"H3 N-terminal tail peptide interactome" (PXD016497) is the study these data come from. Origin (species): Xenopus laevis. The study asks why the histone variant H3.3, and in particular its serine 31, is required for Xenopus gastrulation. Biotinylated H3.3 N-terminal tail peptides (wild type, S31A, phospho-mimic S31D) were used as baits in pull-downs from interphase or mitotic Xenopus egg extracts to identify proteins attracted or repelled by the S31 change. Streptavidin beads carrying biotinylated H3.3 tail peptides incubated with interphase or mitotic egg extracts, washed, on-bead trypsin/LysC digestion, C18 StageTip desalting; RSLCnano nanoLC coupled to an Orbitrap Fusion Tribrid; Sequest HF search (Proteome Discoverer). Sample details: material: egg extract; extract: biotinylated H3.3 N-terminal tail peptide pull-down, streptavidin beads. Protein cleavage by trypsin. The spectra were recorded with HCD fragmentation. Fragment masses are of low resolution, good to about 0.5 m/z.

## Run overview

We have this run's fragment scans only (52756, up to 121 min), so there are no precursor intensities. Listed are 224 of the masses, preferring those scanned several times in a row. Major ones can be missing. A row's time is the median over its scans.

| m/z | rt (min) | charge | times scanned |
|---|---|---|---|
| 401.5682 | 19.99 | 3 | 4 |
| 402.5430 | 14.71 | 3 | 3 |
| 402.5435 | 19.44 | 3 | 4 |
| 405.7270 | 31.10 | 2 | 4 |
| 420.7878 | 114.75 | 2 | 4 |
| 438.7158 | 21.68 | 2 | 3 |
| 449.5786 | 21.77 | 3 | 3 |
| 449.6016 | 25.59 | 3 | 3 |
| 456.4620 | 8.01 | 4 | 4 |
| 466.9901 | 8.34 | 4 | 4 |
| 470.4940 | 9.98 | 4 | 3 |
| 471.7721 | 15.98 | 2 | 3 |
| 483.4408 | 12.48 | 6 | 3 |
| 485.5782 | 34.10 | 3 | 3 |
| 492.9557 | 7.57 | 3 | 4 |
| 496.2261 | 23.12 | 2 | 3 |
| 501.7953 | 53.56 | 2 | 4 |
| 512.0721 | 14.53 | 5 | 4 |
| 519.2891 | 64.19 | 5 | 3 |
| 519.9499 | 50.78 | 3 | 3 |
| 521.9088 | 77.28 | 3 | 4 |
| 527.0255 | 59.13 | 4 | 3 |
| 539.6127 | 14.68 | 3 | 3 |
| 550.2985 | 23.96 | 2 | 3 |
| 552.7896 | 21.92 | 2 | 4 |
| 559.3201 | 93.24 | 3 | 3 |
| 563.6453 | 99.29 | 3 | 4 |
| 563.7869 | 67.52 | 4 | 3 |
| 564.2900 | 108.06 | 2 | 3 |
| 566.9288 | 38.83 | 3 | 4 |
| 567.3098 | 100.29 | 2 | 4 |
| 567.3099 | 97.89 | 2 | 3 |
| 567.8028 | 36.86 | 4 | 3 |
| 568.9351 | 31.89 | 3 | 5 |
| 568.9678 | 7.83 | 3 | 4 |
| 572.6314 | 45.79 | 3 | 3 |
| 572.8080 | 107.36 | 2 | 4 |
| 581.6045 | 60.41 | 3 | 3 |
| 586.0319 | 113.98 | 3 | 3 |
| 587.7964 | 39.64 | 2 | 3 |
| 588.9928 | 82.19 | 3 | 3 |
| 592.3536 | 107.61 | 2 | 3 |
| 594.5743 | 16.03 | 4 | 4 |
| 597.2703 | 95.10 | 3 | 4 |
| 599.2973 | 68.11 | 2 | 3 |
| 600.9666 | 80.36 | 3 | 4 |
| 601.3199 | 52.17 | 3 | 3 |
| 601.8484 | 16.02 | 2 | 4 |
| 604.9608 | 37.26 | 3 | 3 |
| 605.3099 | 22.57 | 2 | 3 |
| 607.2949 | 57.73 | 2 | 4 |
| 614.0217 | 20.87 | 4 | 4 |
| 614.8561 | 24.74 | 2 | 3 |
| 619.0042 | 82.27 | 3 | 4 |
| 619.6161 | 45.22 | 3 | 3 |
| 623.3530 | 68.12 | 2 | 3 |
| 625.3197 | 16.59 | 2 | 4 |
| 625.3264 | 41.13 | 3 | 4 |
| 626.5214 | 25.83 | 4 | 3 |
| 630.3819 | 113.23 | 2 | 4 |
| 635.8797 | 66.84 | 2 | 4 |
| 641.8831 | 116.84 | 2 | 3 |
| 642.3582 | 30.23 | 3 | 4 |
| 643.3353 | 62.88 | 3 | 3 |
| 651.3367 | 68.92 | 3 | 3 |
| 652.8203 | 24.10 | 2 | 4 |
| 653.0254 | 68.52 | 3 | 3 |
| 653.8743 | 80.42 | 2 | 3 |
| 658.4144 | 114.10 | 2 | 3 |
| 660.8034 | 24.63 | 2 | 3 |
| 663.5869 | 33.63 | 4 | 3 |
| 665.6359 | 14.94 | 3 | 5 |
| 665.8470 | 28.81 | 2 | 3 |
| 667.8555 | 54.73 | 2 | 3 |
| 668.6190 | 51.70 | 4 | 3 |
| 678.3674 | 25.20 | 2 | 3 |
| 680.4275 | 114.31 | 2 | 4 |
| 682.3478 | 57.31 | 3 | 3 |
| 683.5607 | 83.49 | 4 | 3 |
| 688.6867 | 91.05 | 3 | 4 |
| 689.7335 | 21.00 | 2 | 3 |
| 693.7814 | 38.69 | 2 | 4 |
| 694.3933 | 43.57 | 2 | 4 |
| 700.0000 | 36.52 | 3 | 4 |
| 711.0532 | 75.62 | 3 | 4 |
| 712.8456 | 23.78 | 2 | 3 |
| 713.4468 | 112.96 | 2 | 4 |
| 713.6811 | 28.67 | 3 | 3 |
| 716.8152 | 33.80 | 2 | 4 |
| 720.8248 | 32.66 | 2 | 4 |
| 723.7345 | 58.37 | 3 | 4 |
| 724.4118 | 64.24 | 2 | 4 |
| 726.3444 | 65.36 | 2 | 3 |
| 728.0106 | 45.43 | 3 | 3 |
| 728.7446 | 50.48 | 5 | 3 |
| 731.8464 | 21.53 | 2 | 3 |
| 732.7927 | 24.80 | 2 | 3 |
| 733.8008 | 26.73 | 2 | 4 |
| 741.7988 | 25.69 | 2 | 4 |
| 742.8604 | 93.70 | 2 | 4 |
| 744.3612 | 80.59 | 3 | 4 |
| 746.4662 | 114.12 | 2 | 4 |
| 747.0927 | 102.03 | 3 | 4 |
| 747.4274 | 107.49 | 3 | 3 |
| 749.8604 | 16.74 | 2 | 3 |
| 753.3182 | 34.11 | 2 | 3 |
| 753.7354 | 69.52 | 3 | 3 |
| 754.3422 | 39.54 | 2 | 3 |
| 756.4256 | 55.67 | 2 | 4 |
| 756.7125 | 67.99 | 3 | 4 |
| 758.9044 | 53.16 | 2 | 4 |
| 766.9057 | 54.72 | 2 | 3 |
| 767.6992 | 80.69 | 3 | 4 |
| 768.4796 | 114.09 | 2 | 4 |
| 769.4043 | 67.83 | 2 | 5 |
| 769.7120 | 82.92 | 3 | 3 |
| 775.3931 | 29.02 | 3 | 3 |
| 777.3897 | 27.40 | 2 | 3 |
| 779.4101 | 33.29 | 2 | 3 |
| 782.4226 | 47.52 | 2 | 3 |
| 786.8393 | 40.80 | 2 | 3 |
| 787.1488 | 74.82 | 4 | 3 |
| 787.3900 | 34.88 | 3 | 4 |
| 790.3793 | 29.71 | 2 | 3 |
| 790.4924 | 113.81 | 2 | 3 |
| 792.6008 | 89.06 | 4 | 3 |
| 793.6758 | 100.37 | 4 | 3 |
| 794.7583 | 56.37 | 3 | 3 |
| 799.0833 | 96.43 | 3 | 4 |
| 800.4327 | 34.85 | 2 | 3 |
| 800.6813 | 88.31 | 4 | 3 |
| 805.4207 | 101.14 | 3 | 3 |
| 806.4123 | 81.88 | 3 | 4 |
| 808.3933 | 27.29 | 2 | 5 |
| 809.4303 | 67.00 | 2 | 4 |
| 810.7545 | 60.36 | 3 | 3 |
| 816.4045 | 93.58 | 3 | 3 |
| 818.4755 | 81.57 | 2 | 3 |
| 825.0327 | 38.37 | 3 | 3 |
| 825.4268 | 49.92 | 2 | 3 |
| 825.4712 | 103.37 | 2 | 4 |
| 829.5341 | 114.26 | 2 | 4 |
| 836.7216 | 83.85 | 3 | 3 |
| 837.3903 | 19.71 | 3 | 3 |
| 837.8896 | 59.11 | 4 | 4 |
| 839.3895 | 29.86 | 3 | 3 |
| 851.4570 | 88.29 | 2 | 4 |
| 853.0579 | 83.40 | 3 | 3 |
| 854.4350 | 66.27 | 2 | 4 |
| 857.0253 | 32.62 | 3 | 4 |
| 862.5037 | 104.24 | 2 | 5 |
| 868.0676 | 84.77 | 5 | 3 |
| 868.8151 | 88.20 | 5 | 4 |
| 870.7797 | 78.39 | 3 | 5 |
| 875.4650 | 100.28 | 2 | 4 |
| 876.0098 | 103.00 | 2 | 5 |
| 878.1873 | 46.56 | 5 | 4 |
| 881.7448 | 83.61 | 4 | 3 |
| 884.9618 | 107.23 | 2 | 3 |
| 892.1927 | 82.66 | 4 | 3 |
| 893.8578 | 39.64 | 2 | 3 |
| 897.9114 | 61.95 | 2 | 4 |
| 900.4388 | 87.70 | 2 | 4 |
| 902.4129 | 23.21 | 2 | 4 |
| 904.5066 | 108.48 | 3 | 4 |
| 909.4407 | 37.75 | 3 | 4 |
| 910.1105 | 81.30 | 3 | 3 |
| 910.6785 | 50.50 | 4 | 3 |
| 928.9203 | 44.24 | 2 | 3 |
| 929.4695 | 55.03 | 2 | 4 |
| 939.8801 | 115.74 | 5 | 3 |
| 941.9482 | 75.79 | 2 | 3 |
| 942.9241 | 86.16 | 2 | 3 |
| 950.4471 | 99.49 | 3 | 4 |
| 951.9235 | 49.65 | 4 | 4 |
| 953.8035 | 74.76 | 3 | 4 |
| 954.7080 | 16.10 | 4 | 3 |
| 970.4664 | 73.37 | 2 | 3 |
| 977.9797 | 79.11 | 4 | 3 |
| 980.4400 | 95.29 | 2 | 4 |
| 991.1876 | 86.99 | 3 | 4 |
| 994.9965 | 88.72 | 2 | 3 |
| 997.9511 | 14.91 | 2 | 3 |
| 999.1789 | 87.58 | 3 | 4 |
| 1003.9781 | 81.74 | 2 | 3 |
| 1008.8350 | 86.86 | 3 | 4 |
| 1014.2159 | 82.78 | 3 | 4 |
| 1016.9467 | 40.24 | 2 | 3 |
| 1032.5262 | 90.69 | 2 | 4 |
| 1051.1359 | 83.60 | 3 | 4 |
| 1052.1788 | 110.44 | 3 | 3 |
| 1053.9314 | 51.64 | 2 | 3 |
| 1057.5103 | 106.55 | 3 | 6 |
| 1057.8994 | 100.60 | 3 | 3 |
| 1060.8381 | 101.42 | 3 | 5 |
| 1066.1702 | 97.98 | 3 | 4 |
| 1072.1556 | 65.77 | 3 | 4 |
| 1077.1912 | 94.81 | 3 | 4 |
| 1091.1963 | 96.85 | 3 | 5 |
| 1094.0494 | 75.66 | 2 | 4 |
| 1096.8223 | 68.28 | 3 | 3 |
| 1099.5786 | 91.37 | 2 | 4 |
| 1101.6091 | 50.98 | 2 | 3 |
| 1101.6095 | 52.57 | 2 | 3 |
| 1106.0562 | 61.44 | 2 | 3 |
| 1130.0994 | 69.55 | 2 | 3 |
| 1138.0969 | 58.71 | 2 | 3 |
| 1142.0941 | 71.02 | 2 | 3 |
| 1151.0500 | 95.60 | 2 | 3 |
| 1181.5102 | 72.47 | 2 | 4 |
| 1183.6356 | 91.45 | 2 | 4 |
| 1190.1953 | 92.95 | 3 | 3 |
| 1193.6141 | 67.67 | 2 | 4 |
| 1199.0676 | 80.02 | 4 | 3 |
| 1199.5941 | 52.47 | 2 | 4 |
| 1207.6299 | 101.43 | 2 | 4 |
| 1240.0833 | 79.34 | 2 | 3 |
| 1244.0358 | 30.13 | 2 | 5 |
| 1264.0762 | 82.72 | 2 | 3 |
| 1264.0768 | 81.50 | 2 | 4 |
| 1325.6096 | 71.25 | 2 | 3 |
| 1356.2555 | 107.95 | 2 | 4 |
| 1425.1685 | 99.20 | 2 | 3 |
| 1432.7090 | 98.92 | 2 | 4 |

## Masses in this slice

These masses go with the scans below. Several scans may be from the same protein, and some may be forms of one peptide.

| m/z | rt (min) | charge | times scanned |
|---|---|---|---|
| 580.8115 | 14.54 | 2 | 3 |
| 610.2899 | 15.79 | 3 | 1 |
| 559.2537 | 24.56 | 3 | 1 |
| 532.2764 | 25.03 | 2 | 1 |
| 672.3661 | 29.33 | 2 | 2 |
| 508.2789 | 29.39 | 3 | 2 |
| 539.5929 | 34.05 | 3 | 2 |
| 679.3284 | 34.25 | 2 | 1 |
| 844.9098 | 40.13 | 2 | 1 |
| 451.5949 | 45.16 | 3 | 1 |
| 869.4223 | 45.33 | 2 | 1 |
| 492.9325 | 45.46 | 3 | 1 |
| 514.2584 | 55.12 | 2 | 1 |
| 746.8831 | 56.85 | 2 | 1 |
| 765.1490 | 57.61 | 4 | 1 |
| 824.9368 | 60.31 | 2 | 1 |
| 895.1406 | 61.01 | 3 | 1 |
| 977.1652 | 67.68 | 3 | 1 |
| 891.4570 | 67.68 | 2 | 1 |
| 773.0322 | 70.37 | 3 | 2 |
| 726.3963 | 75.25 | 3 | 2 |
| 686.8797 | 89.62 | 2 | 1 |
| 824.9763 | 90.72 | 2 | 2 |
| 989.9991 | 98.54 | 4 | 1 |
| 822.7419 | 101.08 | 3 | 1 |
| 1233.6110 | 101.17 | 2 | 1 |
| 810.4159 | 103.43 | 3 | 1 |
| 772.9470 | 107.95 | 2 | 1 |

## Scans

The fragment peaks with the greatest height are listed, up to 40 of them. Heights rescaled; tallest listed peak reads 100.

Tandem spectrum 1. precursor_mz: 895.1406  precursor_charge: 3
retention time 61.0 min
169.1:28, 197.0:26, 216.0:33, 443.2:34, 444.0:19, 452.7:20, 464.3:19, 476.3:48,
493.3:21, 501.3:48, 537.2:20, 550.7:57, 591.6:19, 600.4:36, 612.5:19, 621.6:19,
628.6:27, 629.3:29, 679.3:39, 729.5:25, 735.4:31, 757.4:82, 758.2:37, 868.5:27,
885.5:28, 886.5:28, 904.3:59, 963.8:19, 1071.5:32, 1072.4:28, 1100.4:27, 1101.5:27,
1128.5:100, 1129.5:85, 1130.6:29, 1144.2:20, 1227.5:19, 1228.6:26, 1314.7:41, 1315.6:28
Peak labels:
| m/z | ion |
|---|---|
| 476.3 | y4 |
| 757.4 | y7 |
| 885.5 | y8 |
| 1071.5 | y10 |
| 1128.5 | y11 |
| 1227.5 | y12 |
| 1314.7 | y13 |
| 216.0 | b2 |
| 679.3 | b7 |
| 904.3 | b9 |
| 452.7 | b9^2 |
| 501.3 | b10^2 |
| 1100.4 | b11 |
| 550.7 | b11^2 |
| 600.4 | b12^2 |
| 629.3 | b13^2 |
| 963.8 | b20^2 |
| 868.5 | y8-17 |
| 443.2 | y8^2 or a5 |
| 758.2 | y7 iso1 |
| 1129.5 | y11 iso1 |
| 1315.6 | y13 iso1 |
Likeliest peptide: NTPSAHAPQPVVGLSVGGEQPALSLEK [99%]
Protein: ADP-ribosylation factor-binding protein GGA1 (gga1.L, A0A1L8GNW8)

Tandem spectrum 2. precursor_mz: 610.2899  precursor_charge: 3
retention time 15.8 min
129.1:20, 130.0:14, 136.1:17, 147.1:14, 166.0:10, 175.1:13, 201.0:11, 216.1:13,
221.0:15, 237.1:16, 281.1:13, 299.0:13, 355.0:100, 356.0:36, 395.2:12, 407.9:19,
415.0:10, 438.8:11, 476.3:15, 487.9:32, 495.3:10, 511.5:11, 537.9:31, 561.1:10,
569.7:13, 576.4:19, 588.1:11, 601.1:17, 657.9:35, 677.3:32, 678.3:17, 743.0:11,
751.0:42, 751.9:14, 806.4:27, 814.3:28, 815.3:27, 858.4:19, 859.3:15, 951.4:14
Peak labels:
| m/z | ion |
|---|---|
| 175.1 | y1 |
| 677.3 | y6 |
| 814.3 | y7 |
| 407.9 | y7^2 |
| 951.4 | y8 |
| 476.3 | y8^2 |
| 511.5 | y9^2 |
| 576.4 | y10^2 |
| 657.9 | y11^2 |
| 751.0 | y12^2 |
| 858.4 | y14^2 |
| 201.0 | b2 |
| 136.1 | Y immonium |
Likeliest peptide: LSQWYEAHHGSLNMR [55%]; LSQWYEAHHAGLNM[Oxidation]R [35%]
Protein: Glucose-6-phosphate isomerase (gpi.L, A0A1L8GL32), if the peptide is right

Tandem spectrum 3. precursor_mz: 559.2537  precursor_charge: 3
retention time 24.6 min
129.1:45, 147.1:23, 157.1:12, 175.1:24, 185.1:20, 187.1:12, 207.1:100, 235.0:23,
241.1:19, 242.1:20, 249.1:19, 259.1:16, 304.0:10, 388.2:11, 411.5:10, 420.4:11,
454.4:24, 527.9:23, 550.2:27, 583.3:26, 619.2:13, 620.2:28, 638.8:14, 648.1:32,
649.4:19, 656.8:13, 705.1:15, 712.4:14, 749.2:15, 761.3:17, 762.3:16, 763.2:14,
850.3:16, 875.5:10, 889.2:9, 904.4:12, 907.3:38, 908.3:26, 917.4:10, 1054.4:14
Peak labels:
| m/z | ion |
|---|---|
| 175.1 | y1 |
| 304.0 | y2 |
| 620.2 | y5 |
| 749.2 | y6 |
| 850.3 | y7 |
| 907.3 | y8 |
| 454.4 | y8^2 |
| 1054.4 | y9 |
| 527.9 | y9^2 |
| 656.8 | y11^2 |
| 235.0 | b2 |
| 583.3 | y10-18^2 |
| 712.4 | y12-18^2 |
| 207.1 | a2 |
| 908.3 | y8 iso1 |
Likeliest peptide: SFEEEFGTESTKER [99%]
Protein: Crooked neck-like protein 1 (crnkl1.S, A0A1L8G1S0)

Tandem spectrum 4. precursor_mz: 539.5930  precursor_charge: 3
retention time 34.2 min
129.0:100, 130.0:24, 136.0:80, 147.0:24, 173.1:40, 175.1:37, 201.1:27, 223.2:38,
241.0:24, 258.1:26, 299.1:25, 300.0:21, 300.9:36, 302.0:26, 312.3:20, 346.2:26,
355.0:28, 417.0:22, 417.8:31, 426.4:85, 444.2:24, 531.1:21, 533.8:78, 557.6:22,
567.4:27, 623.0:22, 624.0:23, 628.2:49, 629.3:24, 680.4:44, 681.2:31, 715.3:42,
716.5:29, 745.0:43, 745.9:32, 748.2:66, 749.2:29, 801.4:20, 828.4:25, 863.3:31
Peak labels: no assignments
Likeliest peptide: no peptide assigned

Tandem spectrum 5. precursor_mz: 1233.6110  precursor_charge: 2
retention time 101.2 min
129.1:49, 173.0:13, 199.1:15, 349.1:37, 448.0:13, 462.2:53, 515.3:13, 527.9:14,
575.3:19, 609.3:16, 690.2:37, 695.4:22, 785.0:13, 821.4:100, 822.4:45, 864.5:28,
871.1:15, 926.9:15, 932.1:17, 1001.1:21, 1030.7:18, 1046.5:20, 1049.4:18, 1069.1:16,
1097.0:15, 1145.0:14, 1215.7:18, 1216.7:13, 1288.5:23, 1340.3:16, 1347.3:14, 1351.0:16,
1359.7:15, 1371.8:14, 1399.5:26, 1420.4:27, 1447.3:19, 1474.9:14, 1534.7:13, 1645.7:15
Peak labels:
| m/z | ion |
|---|---|
| 349.1 | y3 |
| 609.3 | y5 |
| 821.4 | y7 |
| 1049.4 | y9 |
| 1420.4 | y12 |
| 1534.7 | y13 |
| 575.3 | b5 |
| 690.2 | b6 |
| 932.1 | b8 |
| 1046.5 | b9 |
| 1288.5 | b11 |
| 1645.7 | b14 |
| 129.1 | y1-18 |
| 1399.5 | b12-18 |
| 462.2 | y4 or b4 |
| 822.4 | y7 iso1 |
Likeliest peptide: AFKDIDIENLEELDPDFIMAK [99%]
Protein: Eukaryotic translation initiation factor 3 subunit A (eif3a, A2VD00)

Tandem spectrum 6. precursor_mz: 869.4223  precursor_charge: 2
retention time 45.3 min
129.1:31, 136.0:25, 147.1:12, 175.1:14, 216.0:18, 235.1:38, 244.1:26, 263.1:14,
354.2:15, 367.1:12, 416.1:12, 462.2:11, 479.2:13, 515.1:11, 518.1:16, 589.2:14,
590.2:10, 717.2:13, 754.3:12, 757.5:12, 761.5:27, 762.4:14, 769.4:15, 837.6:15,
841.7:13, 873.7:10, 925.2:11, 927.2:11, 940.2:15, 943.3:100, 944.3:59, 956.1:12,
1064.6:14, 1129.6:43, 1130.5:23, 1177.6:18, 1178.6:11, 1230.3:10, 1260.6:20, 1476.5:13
Peak labels:
| m/z | ion |
|---|---|
| 147.1 | y1 |
| 518.1 | y4 |
| 589.2 | y5 |
| 717.2 | y6 |
| 943.3 | y8 |
| 1129.6 | y10 |
| 1260.6 | y11 |
| 263.1 | b2 |
| 129.1 | y1-18 |
| 235.1 | a2 |
| 944.3 | y8 iso1 |
| 1130.5 | y10 iso1 |
Likeliest peptide: YVSQMSVPEQAELEK [99%]
Protein: Pericentriolar material 1 protein (pcm1, Q9PVV4)

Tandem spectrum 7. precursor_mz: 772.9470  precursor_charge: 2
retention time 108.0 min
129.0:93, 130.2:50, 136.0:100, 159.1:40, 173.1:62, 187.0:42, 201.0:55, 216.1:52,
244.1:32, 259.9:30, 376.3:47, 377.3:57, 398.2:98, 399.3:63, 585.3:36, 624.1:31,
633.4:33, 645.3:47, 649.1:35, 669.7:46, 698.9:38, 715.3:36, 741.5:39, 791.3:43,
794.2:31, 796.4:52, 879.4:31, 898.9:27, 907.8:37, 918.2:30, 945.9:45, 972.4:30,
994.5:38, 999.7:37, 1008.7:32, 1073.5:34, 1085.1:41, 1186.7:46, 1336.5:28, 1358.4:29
Peak labels: no assignments
Likeliest peptide: unidentified

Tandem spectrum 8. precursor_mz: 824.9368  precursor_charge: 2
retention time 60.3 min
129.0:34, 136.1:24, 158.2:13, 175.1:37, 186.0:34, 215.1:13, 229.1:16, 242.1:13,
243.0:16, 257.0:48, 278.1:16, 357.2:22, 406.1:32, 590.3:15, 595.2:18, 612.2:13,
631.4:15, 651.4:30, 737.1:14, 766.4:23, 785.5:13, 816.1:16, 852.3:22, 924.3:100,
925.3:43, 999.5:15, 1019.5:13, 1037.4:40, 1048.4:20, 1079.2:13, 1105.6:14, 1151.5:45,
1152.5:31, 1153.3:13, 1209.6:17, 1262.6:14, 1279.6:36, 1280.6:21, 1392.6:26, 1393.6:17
Peak labels:
| m/z | ion |
|---|---|
| 175.1 | y1 |
| 651.4 | y5 |
| 766.4 | y6 |
| 924.3 | y8 |
| 1037.4 | y9 |
| 1151.5 | y10 |
| 1279.6 | y11 |
| 1392.6 | y12 |
| 186.0 | b2 |
| 257.0 | b3 |
| 612.2 | b6 |
| 357.2 | y3-18 |
| 1019.5 | y9-18 |
| 1262.6 | y11-17 |
| 631.4 | y11-18^2 |
| 595.2 | b6-17 |
| 229.1 | a3 |
| 158.2 | a2 or y1-17 |
| 816.1 | parent-18^2 |
| 136.1 | Y immonium |
| 925.3 | y8 iso1 |
| 1152.5 | y10 iso1 |
| 1280.6 | y11 iso1 |
| 1393.6 | y12 iso1 |
Likeliest peptide: NAALQNIGTDIYTVR [99%]
Protein: RNA-binding protein NOB1 (nob1.S, Q6VEU0)

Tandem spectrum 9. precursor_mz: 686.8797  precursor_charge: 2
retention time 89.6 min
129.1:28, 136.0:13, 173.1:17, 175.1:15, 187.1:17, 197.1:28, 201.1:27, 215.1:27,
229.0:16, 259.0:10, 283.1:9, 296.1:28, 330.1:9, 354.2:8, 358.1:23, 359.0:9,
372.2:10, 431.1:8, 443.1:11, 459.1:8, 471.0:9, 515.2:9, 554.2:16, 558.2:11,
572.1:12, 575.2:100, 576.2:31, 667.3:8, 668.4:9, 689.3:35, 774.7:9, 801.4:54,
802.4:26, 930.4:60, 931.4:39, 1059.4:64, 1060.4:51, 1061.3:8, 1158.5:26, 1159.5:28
Peak labels:
| m/z | ion |
|---|---|
| 175.1 | y1 |
| 575.2 | y5 |
| 801.4 | y7 |
| 930.4 | y8 |
| 1059.4 | y9 |
| 1158.5 | y10 |
| 215.1 | b2 |
| 443.1 | b4 |
| 572.1 | b5 |
| 358.1 | y3-17 |
| 558.2 | y5-17 |
| 197.1 | b2-18 |
| 296.1 | b3-18 |
| 554.2 | b5-18 |
| 667.3 | b6-18 |
| 187.1 | a2 |
| 576.2 | y5 iso1 |
| 802.4 | y7 iso1 |
| 931.4 | y8 iso1 |
| 1060.4 | y9 iso1 |
Likeliest peptide: LTVEEILPCLSR [99%]
Protein: LOC733268 protein (LOC733268, Q4V7H4)

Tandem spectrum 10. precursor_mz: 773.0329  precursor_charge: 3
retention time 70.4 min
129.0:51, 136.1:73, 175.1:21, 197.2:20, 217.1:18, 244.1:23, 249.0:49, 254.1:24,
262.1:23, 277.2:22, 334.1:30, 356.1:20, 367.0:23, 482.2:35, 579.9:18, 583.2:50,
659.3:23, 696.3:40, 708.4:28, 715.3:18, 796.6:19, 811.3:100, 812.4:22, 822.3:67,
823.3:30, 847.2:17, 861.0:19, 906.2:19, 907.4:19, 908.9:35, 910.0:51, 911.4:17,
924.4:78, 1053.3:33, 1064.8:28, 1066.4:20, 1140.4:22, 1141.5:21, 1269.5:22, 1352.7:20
Peak labels:
| m/z | ion |
|---|---|
| 175.1 | y1 |
| 262.1 | y2 |
| 482.2 | y4 |
| 583.2 | y5 |
| 696.3 | y6 |
| 811.3 | y7 |
| 924.4 | y8 |
| 1053.3 | y9 |
| 1140.4 | y10 |
| 1269.5 | y11 |
| 708.4 | b6 |
| 822.3 | b7 |
| 244.1 | y2-18 |
| 136.1 | Y immonium |
| 812.4 | y7 iso1 |
| 823.3 | b7 iso1 |
Likeliest peptide: KPGMFFNPEESELDLTYGSR [99%]
Protein: Glucose-6-phosphate 1-dehydrogenase (g6pd.L, A0A8J1LEI1)

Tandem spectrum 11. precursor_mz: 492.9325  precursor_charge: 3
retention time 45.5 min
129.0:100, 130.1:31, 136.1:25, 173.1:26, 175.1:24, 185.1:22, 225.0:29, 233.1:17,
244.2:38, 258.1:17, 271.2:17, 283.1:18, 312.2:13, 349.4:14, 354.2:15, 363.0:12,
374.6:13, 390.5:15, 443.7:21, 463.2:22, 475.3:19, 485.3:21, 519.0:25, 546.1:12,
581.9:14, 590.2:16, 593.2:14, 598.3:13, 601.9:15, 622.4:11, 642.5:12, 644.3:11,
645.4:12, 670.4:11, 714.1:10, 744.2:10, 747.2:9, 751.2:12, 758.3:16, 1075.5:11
Peak labels: no assignments
Likeliest peptide: unassigned

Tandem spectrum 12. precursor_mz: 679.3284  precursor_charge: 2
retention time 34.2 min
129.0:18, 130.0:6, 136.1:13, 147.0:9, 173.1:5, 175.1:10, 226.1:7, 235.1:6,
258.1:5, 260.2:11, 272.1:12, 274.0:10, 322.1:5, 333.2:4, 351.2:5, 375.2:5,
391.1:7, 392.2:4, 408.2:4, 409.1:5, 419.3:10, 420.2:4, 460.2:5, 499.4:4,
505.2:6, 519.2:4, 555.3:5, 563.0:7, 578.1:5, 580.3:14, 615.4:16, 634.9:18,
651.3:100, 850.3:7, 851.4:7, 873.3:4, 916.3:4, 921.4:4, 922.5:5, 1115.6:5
Peak labels:
| m/z | ion |
|---|---|
| 147.0 | y1 |
| 260.2 | y2 |
| 375.2 | y3 |
| 850.3 | y8 |
| 921.4 | y9 |
| 274.0 | b3 |
| 129.0 | y1-18 |
| 409.1 | a4 |
| 136.1 | Y immonium |
Likeliest peptide: TGDYASLSSTDIK [99%]
Protein: RNA-binding protein NOB1 (nob1.S, Q6VEU0)

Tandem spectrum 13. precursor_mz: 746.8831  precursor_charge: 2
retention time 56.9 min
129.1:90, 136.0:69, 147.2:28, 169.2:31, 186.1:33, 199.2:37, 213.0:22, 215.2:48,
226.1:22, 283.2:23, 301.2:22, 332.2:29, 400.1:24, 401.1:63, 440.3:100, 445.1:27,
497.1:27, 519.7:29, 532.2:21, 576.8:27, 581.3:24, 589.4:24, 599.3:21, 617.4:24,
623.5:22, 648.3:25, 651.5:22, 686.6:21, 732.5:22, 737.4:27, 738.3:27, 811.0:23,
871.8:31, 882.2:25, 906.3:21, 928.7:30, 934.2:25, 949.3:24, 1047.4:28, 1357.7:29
Peak labels:
| m/z | ion |
|---|---|
| 147.2 | y1 |
| 648.3 | y8 |
| 445.1 | y11^2 |
| 599.3 | y14^2 |
| 226.1 | b2 |
| 400.1 | b4 |
| 732.5 | b8 |
| 129.1 | y1-18 |
Likeliest peptide: KPACFGAGLSAGGASAK [85%]; none of these [15%]
Protein: Pericentriolar material 1 protein (pcm1, Q9PVV4)

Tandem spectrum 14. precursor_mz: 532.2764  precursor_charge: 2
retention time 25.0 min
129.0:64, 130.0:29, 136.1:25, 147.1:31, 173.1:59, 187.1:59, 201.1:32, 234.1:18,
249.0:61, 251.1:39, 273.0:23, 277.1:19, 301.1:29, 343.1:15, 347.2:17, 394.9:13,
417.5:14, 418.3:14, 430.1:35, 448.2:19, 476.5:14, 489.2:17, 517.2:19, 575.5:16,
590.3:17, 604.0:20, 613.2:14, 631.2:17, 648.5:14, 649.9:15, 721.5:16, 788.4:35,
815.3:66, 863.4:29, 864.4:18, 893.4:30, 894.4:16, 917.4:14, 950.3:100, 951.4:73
Peak labels:
| m/z | ion |
|---|---|
| 147.1 | y1 |
| 347.2 | y3 |
| 489.2 | y5 |
| 590.3 | y6 |
| 721.5 | y7 |
| 893.4 | y9 |
| 950.3 | y10 |
| 343.1 | b4 |
| 917.4 | b10 |
| 129.0 | y1-18 |
| 894.4 | y9 iso1 |
| 951.4 | y10 iso1 |
Likeliest peptide: IGGDMTAAVTK [99%]
Protein: YTH domain-containing family protein (ythdf3.L, A0A8J1L057)

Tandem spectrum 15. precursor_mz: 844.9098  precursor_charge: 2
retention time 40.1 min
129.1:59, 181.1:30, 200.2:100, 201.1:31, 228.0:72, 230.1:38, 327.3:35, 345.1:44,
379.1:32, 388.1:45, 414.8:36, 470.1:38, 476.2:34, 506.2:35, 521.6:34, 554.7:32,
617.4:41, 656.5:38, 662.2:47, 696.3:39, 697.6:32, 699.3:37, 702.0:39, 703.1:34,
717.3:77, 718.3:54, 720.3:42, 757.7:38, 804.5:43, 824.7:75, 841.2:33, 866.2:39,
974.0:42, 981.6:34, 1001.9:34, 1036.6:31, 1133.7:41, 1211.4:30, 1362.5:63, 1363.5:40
Peak labels:
| m/z | ion |
|---|---|
| 506.2 | y4 |
| 717.3 | y6 |
| 1362.5 | y12 |
| 228.0 | b2 |
| 327.3 | b3 |
| 129.1 | y1-18 |
| 699.3 | y6-18 |
| 200.2 | a2 |
| 1363.5 | y12 iso1 |
Likeliest peptide: NLVTEDNADPNPYVK [90%]
Protein: Phosphatidylinositol 4-phosphate 3-kinase C2 domain-containing subunit alpha (pik3c2a.L, A0A1L8GIB5)

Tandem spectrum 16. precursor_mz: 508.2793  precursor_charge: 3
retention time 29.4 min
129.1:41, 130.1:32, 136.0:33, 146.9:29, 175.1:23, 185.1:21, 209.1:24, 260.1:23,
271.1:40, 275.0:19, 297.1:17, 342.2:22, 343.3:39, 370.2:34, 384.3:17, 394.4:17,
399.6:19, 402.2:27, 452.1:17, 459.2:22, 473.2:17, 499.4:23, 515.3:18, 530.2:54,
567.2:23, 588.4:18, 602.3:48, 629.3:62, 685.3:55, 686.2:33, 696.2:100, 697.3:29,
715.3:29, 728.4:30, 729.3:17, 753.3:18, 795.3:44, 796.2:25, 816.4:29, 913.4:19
Peak labels:
| m/z | ion |
|---|---|
| 146.9 | y1 |
| 260.1 | y2 |
| 473.2 | y4 |
| 530.2 | y5 |
| 629.3 | y6 |
| 728.4 | y7 |
| 209.1 | b2 |
| 567.2 | b5 |
| 696.2 | b6 |
| 795.3 | b7 |
| 129.1 | y1-18 |
| 342.2 | y3-17 |
| 697.3 | b6 iso1 |
| 729.3 | y7 iso1 |
| 796.2 | b7 iso1 |
Likeliest peptide: HAQTEEVVVGNVIK [99%]
Protein: Pericentriolar material 1 protein (pcm1, Q9PVV4)

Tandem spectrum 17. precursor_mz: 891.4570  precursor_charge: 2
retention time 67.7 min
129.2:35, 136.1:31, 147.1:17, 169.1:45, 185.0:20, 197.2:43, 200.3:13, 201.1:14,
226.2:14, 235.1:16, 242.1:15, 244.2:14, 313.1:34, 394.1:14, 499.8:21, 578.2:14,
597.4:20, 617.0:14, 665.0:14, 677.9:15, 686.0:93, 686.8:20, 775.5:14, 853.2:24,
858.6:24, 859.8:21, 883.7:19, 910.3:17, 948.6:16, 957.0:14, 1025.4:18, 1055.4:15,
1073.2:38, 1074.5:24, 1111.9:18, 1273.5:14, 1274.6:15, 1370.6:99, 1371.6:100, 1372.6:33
Peak labels:
| m/z | ion |
|---|---|
| 147.1 | y1 |
| 597.4 | y5 |
| 858.6 | y7 |
| 1073.2 | y9 |
| 1273.5 | y11 |
| 1370.6 | y12 |
| 686.0 | y12^2 |
| 313.1 | b4 |
| 129.2 | y1-18 |
| 1055.4 | y9-18 |
| 394.1 | b5-18 |
| 578.2 | b7-18 |
| 136.1 | Y immonium |
| 1371.6 | y12 iso1 |
Likeliest peptide: GSAPVPSLSQNFSSLYK [90%]
Protein: Transcription termination factor 2 (ttf2.S, A0A8J0UIA0)

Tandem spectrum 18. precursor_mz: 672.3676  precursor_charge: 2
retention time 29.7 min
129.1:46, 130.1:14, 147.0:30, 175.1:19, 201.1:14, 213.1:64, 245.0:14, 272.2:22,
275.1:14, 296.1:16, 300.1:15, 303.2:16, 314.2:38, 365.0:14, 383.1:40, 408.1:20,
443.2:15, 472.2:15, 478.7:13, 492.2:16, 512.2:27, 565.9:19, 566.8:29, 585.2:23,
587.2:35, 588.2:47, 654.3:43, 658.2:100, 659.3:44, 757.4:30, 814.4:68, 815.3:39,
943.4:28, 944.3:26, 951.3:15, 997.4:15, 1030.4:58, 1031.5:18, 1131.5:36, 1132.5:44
Peak labels:
| m/z | ion |
|---|---|
| 175.1 | y1 |
| 303.2 | y2 |
| 658.2 | y7 |
| 757.4 | y8 |
| 814.4 | y9 |
| 943.4 | y10 |
| 472.2 | y10^2 |
| 1030.4 | y11 |
| 1131.5 | y12 |
| 566.8 | y12^2 |
| 213.1 | b2 |
| 314.2 | b3 |
| 587.2 | b6 |
| 296.1 | b3-18 |
| 383.1 | b4-18 |
| 512.2 | b5-18 |
| 659.3 | y7 iso1 |
| 815.3 | y9 iso1 |
| 1031.5 | y11 iso1 |
Likeliest peptide: [Acetyl]-AVTSEGVGGAGLKR [99%]
Protein: a variant or close relative of Prefoldin subunit 3 (XELAEV_18038786mg, A0A974H786)

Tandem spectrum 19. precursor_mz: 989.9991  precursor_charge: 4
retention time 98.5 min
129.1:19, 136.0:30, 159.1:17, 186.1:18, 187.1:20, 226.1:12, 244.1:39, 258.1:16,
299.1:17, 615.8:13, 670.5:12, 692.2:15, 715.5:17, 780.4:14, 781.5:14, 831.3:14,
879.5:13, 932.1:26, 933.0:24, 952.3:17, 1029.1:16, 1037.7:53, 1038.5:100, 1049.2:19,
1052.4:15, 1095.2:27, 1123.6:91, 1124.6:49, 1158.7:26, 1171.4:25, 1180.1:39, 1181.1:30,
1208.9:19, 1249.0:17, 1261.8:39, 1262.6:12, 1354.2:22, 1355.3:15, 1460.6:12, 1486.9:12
Peak labels:
| m/z | ion |
|---|---|
| 244.1 | y2 |
| 715.5 | y6 |
| 932.1 | y17^2 |
| 1095.2 | y20^2 |
| 1123.6 | y21^2 |
| 1180.1 | y22^2 |
| 1261.8 | y23^2 |
| 1354.2 | y25^2 |
| 1460.6 | y27^2 |
| 187.1 | b2 |
| 258.1 | b3 |
| 1037.7 | b10 |
| 129.1 | y1-18 |
| 226.1 | y2-18 |
| 1029.1 | y19-18^2 |
| 1171.4 | y22-18^2 |
| 159.1 | a2 |
| 136.0 | Y immonium |
Likeliest peptide: SVAPLNLDNLVIGQYIGNPDGQGEAQEGYLDDRTVPK at M+1 [80%]; SVAPLN[Deamidated]LDNLVIGQYIGNPDGQGEAQEGYLDDRTVPK [5%]; none of these [15%]
The 1 Da shift has two readings: isotope or deamidation.
Protein: Glucose-6-phosphate 1-dehydrogenase (g6pd.L, A0A8J1LEI1)

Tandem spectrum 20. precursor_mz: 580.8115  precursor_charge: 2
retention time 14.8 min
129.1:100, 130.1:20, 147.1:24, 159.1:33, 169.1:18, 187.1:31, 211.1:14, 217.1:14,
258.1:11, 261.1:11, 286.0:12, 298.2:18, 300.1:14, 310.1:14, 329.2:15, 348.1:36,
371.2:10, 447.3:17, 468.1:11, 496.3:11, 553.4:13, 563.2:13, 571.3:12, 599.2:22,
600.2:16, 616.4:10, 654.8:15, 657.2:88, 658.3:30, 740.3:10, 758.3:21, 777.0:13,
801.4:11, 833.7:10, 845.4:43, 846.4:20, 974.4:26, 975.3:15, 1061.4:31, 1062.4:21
Peak labels:
| m/z | ion |
|---|---|
| 147.1 | y1 |
| 261.1 | y3 |
| 348.1 | y4 |
| 447.3 | y5 |
| 657.2 | y7 |
| 329.2 | y7^2 |
| 758.3 | y8 |
| 845.4 | y9 |
| 974.4 | y10 |
| 1061.4 | y11 |
| 187.1 | b2 |
| 129.1 | y1-18 |
| 169.1 | b2-18 |
| 298.2 | b3-18 |
| 159.1 | a2 |
| 658.3 | y7 iso1 |
| 846.4 | y9 iso1 |
| 975.3 | y10 iso1 |
| 1062.4 | y11 iso1 |
Likeliest peptide: VSESTPLVSGGK [99%]
Protein: LOC733268 protein (LOC733268, Q4V7H4)

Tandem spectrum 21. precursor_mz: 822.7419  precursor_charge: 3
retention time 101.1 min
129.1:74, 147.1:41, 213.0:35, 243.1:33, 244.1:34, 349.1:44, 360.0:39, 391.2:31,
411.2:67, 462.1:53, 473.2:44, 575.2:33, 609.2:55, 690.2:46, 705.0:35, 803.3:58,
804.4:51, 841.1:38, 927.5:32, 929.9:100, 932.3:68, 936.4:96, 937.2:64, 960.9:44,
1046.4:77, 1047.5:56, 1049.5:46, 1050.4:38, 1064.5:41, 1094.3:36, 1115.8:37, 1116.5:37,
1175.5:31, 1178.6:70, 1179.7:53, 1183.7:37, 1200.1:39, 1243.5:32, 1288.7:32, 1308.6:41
The same neutral mass as scan 5, in a different charge state and at about the same time. Shared peaks include scan 5's b5, b6, b8, b9, b11, y3, y5 and y9.
Peak labels:
| m/z | ion |
|---|---|
| 147.1 | y1 |
| 349.1 | y3 |
| 609.2 | y5 |
| 411.2 | y7^2 |
| 936.4 | y8 |
| 1049.5 | y9 |
| 1178.6 | y10 |
| 575.2 | b5 |
| 690.2 | b6 |
| 803.3 | b7 |
| 932.3 | b8 |
| 1046.4 | b9 |
| 1288.7 | b11 |
| 462.1 | b4 or y4 |
| 937.2 | y8 iso1 |
| 1047.5 | b9 iso1 |
| 1050.4 | y9 iso1 |
| 1179.7 | y10 iso1 |
Likeliest peptide: AFKDIDIENLEELDPDFIMAK [99%]
Protein: Eukaryotic translation initiation factor 3 subunit A (eif3a, A2VD00)

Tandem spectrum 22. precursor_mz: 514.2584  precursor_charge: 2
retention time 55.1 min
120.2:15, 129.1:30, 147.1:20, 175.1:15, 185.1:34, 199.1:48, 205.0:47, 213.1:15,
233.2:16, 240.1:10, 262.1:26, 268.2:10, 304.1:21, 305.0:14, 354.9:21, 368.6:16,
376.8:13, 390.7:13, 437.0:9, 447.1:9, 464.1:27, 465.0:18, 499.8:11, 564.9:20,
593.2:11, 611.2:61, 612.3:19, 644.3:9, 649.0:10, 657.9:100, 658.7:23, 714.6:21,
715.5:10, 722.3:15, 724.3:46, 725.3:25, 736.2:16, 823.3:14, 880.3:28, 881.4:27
Peak labels:
| m/z | ion |
|---|---|
| 147.1 | y1 |
| 262.1 | y2 |
| 464.1 | y4 |
| 611.2 | y5 |
| 724.3 | y6 |
| 823.3 | y7 |
| 880.3 | y8 |
| 205.0 | b2 |
| 304.1 | b3 |
| 447.1 | y4-17 |
| 593.2 | y5-18 |
| 612.3 | y5 iso1 |
| 725.3 | y6 iso1 |
Likeliest peptide: FGVLFSDDK [99%]
Protein: Costars family protein ABRACL (abracl, Q498C5)

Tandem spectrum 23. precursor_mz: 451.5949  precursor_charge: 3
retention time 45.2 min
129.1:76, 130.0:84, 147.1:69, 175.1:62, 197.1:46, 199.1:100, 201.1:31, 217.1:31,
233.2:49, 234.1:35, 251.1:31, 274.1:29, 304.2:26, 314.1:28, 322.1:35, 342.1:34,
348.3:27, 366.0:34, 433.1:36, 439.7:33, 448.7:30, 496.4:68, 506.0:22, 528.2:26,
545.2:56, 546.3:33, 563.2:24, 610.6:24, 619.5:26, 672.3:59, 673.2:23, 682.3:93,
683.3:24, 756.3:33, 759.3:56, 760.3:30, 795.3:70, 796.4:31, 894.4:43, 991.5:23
Peak labels:
| m/z | ion |
|---|---|
| 175.1 | y1 |
| 304.2 | y2 |
| 545.2 | y4 |
| 682.3 | y5 |
| 342.1 | y5^2 |
| 795.3 | y6 |
| 894.4 | y7 |
| 991.5 | y8 |
| 496.4 | y8^2 |
| 528.2 | y4-17 |
| 233.2 | a2 |
| 683.3 | y5 iso1 |
| 796.4 | y6 iso1 |
Likeliest peptide: IFTPVLHQLER [99%]
Protein: Glucose-6-phosphate 1-dehydrogenase (g6pd.L, A0A8J1LEI1)

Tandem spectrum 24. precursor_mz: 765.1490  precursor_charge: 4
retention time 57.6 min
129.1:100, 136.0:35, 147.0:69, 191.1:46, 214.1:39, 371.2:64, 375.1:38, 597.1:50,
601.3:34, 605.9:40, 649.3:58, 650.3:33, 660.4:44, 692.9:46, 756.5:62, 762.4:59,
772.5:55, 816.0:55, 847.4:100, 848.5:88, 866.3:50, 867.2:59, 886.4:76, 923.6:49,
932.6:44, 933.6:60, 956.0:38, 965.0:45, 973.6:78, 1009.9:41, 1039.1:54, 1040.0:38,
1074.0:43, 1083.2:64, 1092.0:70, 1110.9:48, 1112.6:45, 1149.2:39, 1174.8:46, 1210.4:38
Peak labels:
| m/z | ion |
|---|---|
| 147.0 | y1 |
| 649.3 | y5 |
| 762.4 | y6 |
| 932.6 | y8 |
| 772.5 | y14^2 |
| 816.0 | y15^2 |
| 866.3 | y16^2 |
| 973.6 | y18^2 |
| 1174.8 | y22^2 |
| 371.2 | b3 |
| 597.1 | b5 |
| 1112.6 | b10 |
| 956.0 | b18^2 |
| 1092.0 | b21^2 |
| 129.1 | y1-18 |
| 214.1 | a2 |
| 650.3 | y5 iso1 |
Likeliest peptide: KIEPELESDATITSHDGSTNGLINFIKK [90%]
Protein: Glucose-6-phosphate isomerase (gpi.S, Q6GP33)

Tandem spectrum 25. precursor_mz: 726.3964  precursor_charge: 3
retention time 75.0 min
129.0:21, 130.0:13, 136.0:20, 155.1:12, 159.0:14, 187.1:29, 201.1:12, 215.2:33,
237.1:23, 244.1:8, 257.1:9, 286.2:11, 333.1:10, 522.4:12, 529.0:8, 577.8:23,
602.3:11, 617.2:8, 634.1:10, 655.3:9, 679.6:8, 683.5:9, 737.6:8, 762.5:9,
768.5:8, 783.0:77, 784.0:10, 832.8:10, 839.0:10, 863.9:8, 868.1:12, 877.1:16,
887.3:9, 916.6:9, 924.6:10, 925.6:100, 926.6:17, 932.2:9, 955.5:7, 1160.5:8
Peak labels:
| m/z | ion |
|---|---|
| 577.8 | y10^2 |
| 783.0 | y14^2 |
| 522.4 | y14^3 |
| 877.1 | y16^2 |
| 925.6 | y17^2 |
| 655.3 | y18^3 |
| 215.2 | b2 |
| 286.2 | y2-18 |
| 868.1 | y16-18^2 |
| 916.6 | y17-18^2 |
| 187.1 | a2 |
Likeliest peptide: TIIPGMPTVIPPGLSRDQER [90%]
Protein: Branchpoint-bridging protein (XELAEV_18024162mg, A0A974CX82)

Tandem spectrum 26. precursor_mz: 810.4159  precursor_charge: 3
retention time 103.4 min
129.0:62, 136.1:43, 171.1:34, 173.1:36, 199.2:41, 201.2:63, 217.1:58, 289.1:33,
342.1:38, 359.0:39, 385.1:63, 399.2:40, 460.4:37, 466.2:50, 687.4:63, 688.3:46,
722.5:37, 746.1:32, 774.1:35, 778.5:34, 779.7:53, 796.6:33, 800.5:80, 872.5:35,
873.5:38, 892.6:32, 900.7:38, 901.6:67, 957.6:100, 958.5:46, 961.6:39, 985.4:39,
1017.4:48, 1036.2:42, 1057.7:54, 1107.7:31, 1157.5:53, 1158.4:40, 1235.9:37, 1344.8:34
Peak labels:
| m/z | ion |
|---|---|
| 466.2 | y4 |
| 985.4 | y8 |
| 1157.5 | y10 |
| 778.5 | y14^2 |
| 872.5 | y16^2 |
| 900.7 | y17^2 |
| 957.6 | y18^2 |
| 1057.7 | y20^2 |
| 217.1 | b2 |
| 129.0 | y1-18 |
| 136.1 | Y immonium |
| 1158.4 | y10 iso1 |
Likeliest peptide: TDVSILGGMIVSVGDKYIDMSTK [90%]
Protein: ATP synthase peripheral stalk subunit OSCP, mitochondrial (LOC414601, Q6NTS9)

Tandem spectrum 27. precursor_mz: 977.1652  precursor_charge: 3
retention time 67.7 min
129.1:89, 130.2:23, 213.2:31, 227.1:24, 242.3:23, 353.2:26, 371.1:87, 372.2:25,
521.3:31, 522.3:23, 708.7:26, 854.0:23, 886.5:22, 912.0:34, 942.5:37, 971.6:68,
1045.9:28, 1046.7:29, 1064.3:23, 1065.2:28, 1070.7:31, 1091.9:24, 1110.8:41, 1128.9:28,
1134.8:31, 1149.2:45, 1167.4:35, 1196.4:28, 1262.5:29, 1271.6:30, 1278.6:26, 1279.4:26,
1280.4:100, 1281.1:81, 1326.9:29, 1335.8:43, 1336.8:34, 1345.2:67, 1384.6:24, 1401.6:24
Compared with scan 24, this peptide measures about 128.09 Da lighter. The peaks in common include that scan's b3 and b21^2. Moved by the same mass, divided by the ion's charge: scan 24's y5 to 521.3 (y4 here), y14^2 to 708.7 (y13^2 here), y22^2 to 1110.8 (y21^2 here).
Peak labels:
| m/z | ion |
|---|---|
| 521.3 | y4 |
| 1278.6 | y12 |
| 708.7 | y13^2 |
| 1045.9 | y20^2 |
| 1110.8 | y21^2 |
| 1167.4 | y22^2 |
| 1280.4 | y24^2 |
| 854.0 | y24^3 |
| 1401.6 | y26^2 |
| 242.3 | b2 |
| 371.1 | b3 |
| 1091.9 | b21^2 |
| 1262.5 | b24^2 |
| 1335.8 | b25^2 |
| 129.1 | y1-18 |
| 353.2 | b3-18 |
| 1271.6 | y24-17^2 or y24-18^2 |
| 1326.9 | b25-18^2 or b12 |
| 372.2 | b3 iso1 |
Likeliest peptide: KIEPELESDATITSHDGSTNGLINFIK [99%]
Protein: Glucose-6-phosphate isomerase (gpi.S, Q6GP33)

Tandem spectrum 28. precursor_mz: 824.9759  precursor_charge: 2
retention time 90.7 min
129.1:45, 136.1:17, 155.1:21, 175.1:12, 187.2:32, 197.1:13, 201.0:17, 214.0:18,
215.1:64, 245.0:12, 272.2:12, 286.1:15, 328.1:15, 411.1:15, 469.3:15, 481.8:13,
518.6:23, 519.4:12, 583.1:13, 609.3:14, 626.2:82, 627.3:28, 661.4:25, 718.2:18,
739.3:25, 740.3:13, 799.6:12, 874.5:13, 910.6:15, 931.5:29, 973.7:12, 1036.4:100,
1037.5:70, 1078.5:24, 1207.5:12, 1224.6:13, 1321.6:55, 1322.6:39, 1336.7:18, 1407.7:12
Against scan 25, the neutral mass is about 528.23 Da lighter. Shared peaks include scan 25's b2. Shifted by that mass, divided by the ion's charge: that scan's y14^2 to 518.6 (y10^2 here), y17^2 to 661.4 (y13^2 here).
Peak labels:
| m/z | ion |
|---|---|
| 175.1 | y1 |
| 626.2 | y6 |
| 739.3 | y7 |
| 1036.4 | y10 |
| 518.6 | y10^2 |
| 1224.6 | y12 |
| 1321.6 | y13 |
| 661.4 | y13^2 |
| 215.1 | b2 |
| 328.1 | b3 |
| 245.0 | y2-17 |
| 609.3 | y6-17 |
| 1207.5 | y12-17 |
| 197.1 | b2-18 |
| 187.2 | a2 |
| 627.3 | y6 iso1 |
| 740.3 | y7 iso1 |
| 1037.5 | y10 iso1 |
| 1322.6 | y13 iso1 |
Likeliest peptide: TIIPGMPTVIPPGLSR [99%]
Protein: Branchpoint-bridging protein (XELAEV_18024162mg, A0A974CX82)

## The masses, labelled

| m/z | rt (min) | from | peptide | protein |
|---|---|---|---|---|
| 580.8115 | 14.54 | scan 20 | VSESTPLVSGGK | LOC733268 protein (Q4V7H4) |
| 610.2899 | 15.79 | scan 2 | LSQWYEAHHGSLNMR (uncertain) | gpi.L, if the peptide is right |
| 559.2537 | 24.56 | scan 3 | SFEEEFGTESTKER | crnkl1.S |
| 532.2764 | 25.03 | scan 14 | IGGDMTAAVTK | ythdf3.L |
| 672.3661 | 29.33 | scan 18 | [Acetyl]-AVTSEGVGGAGLKR | a variant or close relative of Prefoldin subunit 3 (A0A974H786) |
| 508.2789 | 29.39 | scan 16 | HAQTEEVVVGNVIK | pcm1 |
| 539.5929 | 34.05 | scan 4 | unassigned | - |
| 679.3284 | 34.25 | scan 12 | TGDYASLSSTDIK | nob1.S |
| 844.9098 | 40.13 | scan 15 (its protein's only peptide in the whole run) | NLVTEDNADPNPYVK | pik3c2a.L (rests on one peptide) |
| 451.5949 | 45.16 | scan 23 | IFTPVLHQLER | g6pd.L |
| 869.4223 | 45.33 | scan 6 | YVSQMSVPEQAELEK | pcm1 |
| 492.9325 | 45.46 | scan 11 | unassigned | - |
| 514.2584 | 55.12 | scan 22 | FGVLFSDDK | abracl |
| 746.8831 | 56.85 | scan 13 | KPACFGAGLSAGGASAK | pcm1 |
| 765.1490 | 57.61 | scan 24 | KIEPELESDATITSHDGSTNGLINFIKK | gpi.S |
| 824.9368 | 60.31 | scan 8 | NAALQNIGTDIYTVR | nob1.S |
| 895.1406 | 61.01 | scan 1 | NTPSAHAPQPVVGLSVGGEQPALSLEK | gga1.L |
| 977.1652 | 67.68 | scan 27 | KIEPELESDATITSHDGSTNGLINFIK | gpi.S |
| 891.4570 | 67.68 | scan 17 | GSAPVPSLSQNFSSLYK | ttf2.S |
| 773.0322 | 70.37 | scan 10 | KPGMFFNPEESELDLTYGSR | g6pd.L |
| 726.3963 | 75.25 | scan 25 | TIIPGMPTVIPPGLSRDQER | Branchpoint-bridging protein (A0A974CX82) |
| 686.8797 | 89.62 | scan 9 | LTVEEILPCLSR | LOC733268 protein (Q4V7H4) |
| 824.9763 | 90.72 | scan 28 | TIIPGMPTVIPPGLSR | Branchpoint-bridging protein (A0A974CX82) |
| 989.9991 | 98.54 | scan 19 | SVAPLNLDNLVIGQYIGNPDGQGEAQEGYLDDRTVPK at M+1 (uncertain) | g6pd.L |
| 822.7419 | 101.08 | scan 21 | AFKDIDIENLEELDPDFIMAK | eif3a |
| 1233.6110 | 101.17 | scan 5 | AFKDIDIENLEELDPDFIMAK | eif3a |
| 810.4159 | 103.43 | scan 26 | TDVSILGGMIVSVGDKYIDMSTK | ATP synthase peripheral stalk subunit OSCP, mitochondrial (Q6NTS9) |
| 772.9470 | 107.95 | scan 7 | unassigned | - |

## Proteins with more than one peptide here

- Scans 6, 13 and 16: 3 peptides of Pericentriolar material 1 protein (pcm1, Q9PVV4). These scans cover residues 86-100, 1261-1277 and 1370-1383 of its 2031 residues.
- Scans 8 and 12: 2 peptides of RNA-binding protein NOB1 (nob1.S, Q6VEU0). These scans cover residues 26-40 and 82-94 of its 442 residues.
- Scans 9 and 20: 2 peptides of LOC733268 protein (LOC733268, Q4V7H4). These scans cover residues 72-83 and 86-97 of its 276 residues.
- Scans 10, 19 and 23: 3 peptides of Glucose-6-phosphate 1-dehydrogenase (g6pd.L, A0A8J1LEI1). These scans cover residues 307-343, 421-440 and 477-487 of its 528 residues.
- Scans 24 and 27: 2 peptides of Glucose-6-phosphate isomerase (gpi.S, Q6GP33). These scans cover residues 523-550 of its 553 residues.
- Scans 25 and 28: 2 peptides of Branchpoint-bridging protein (XELAEV_18024162mg, A0A974CX82). These scans cover residues 100-119 of its 650 residues.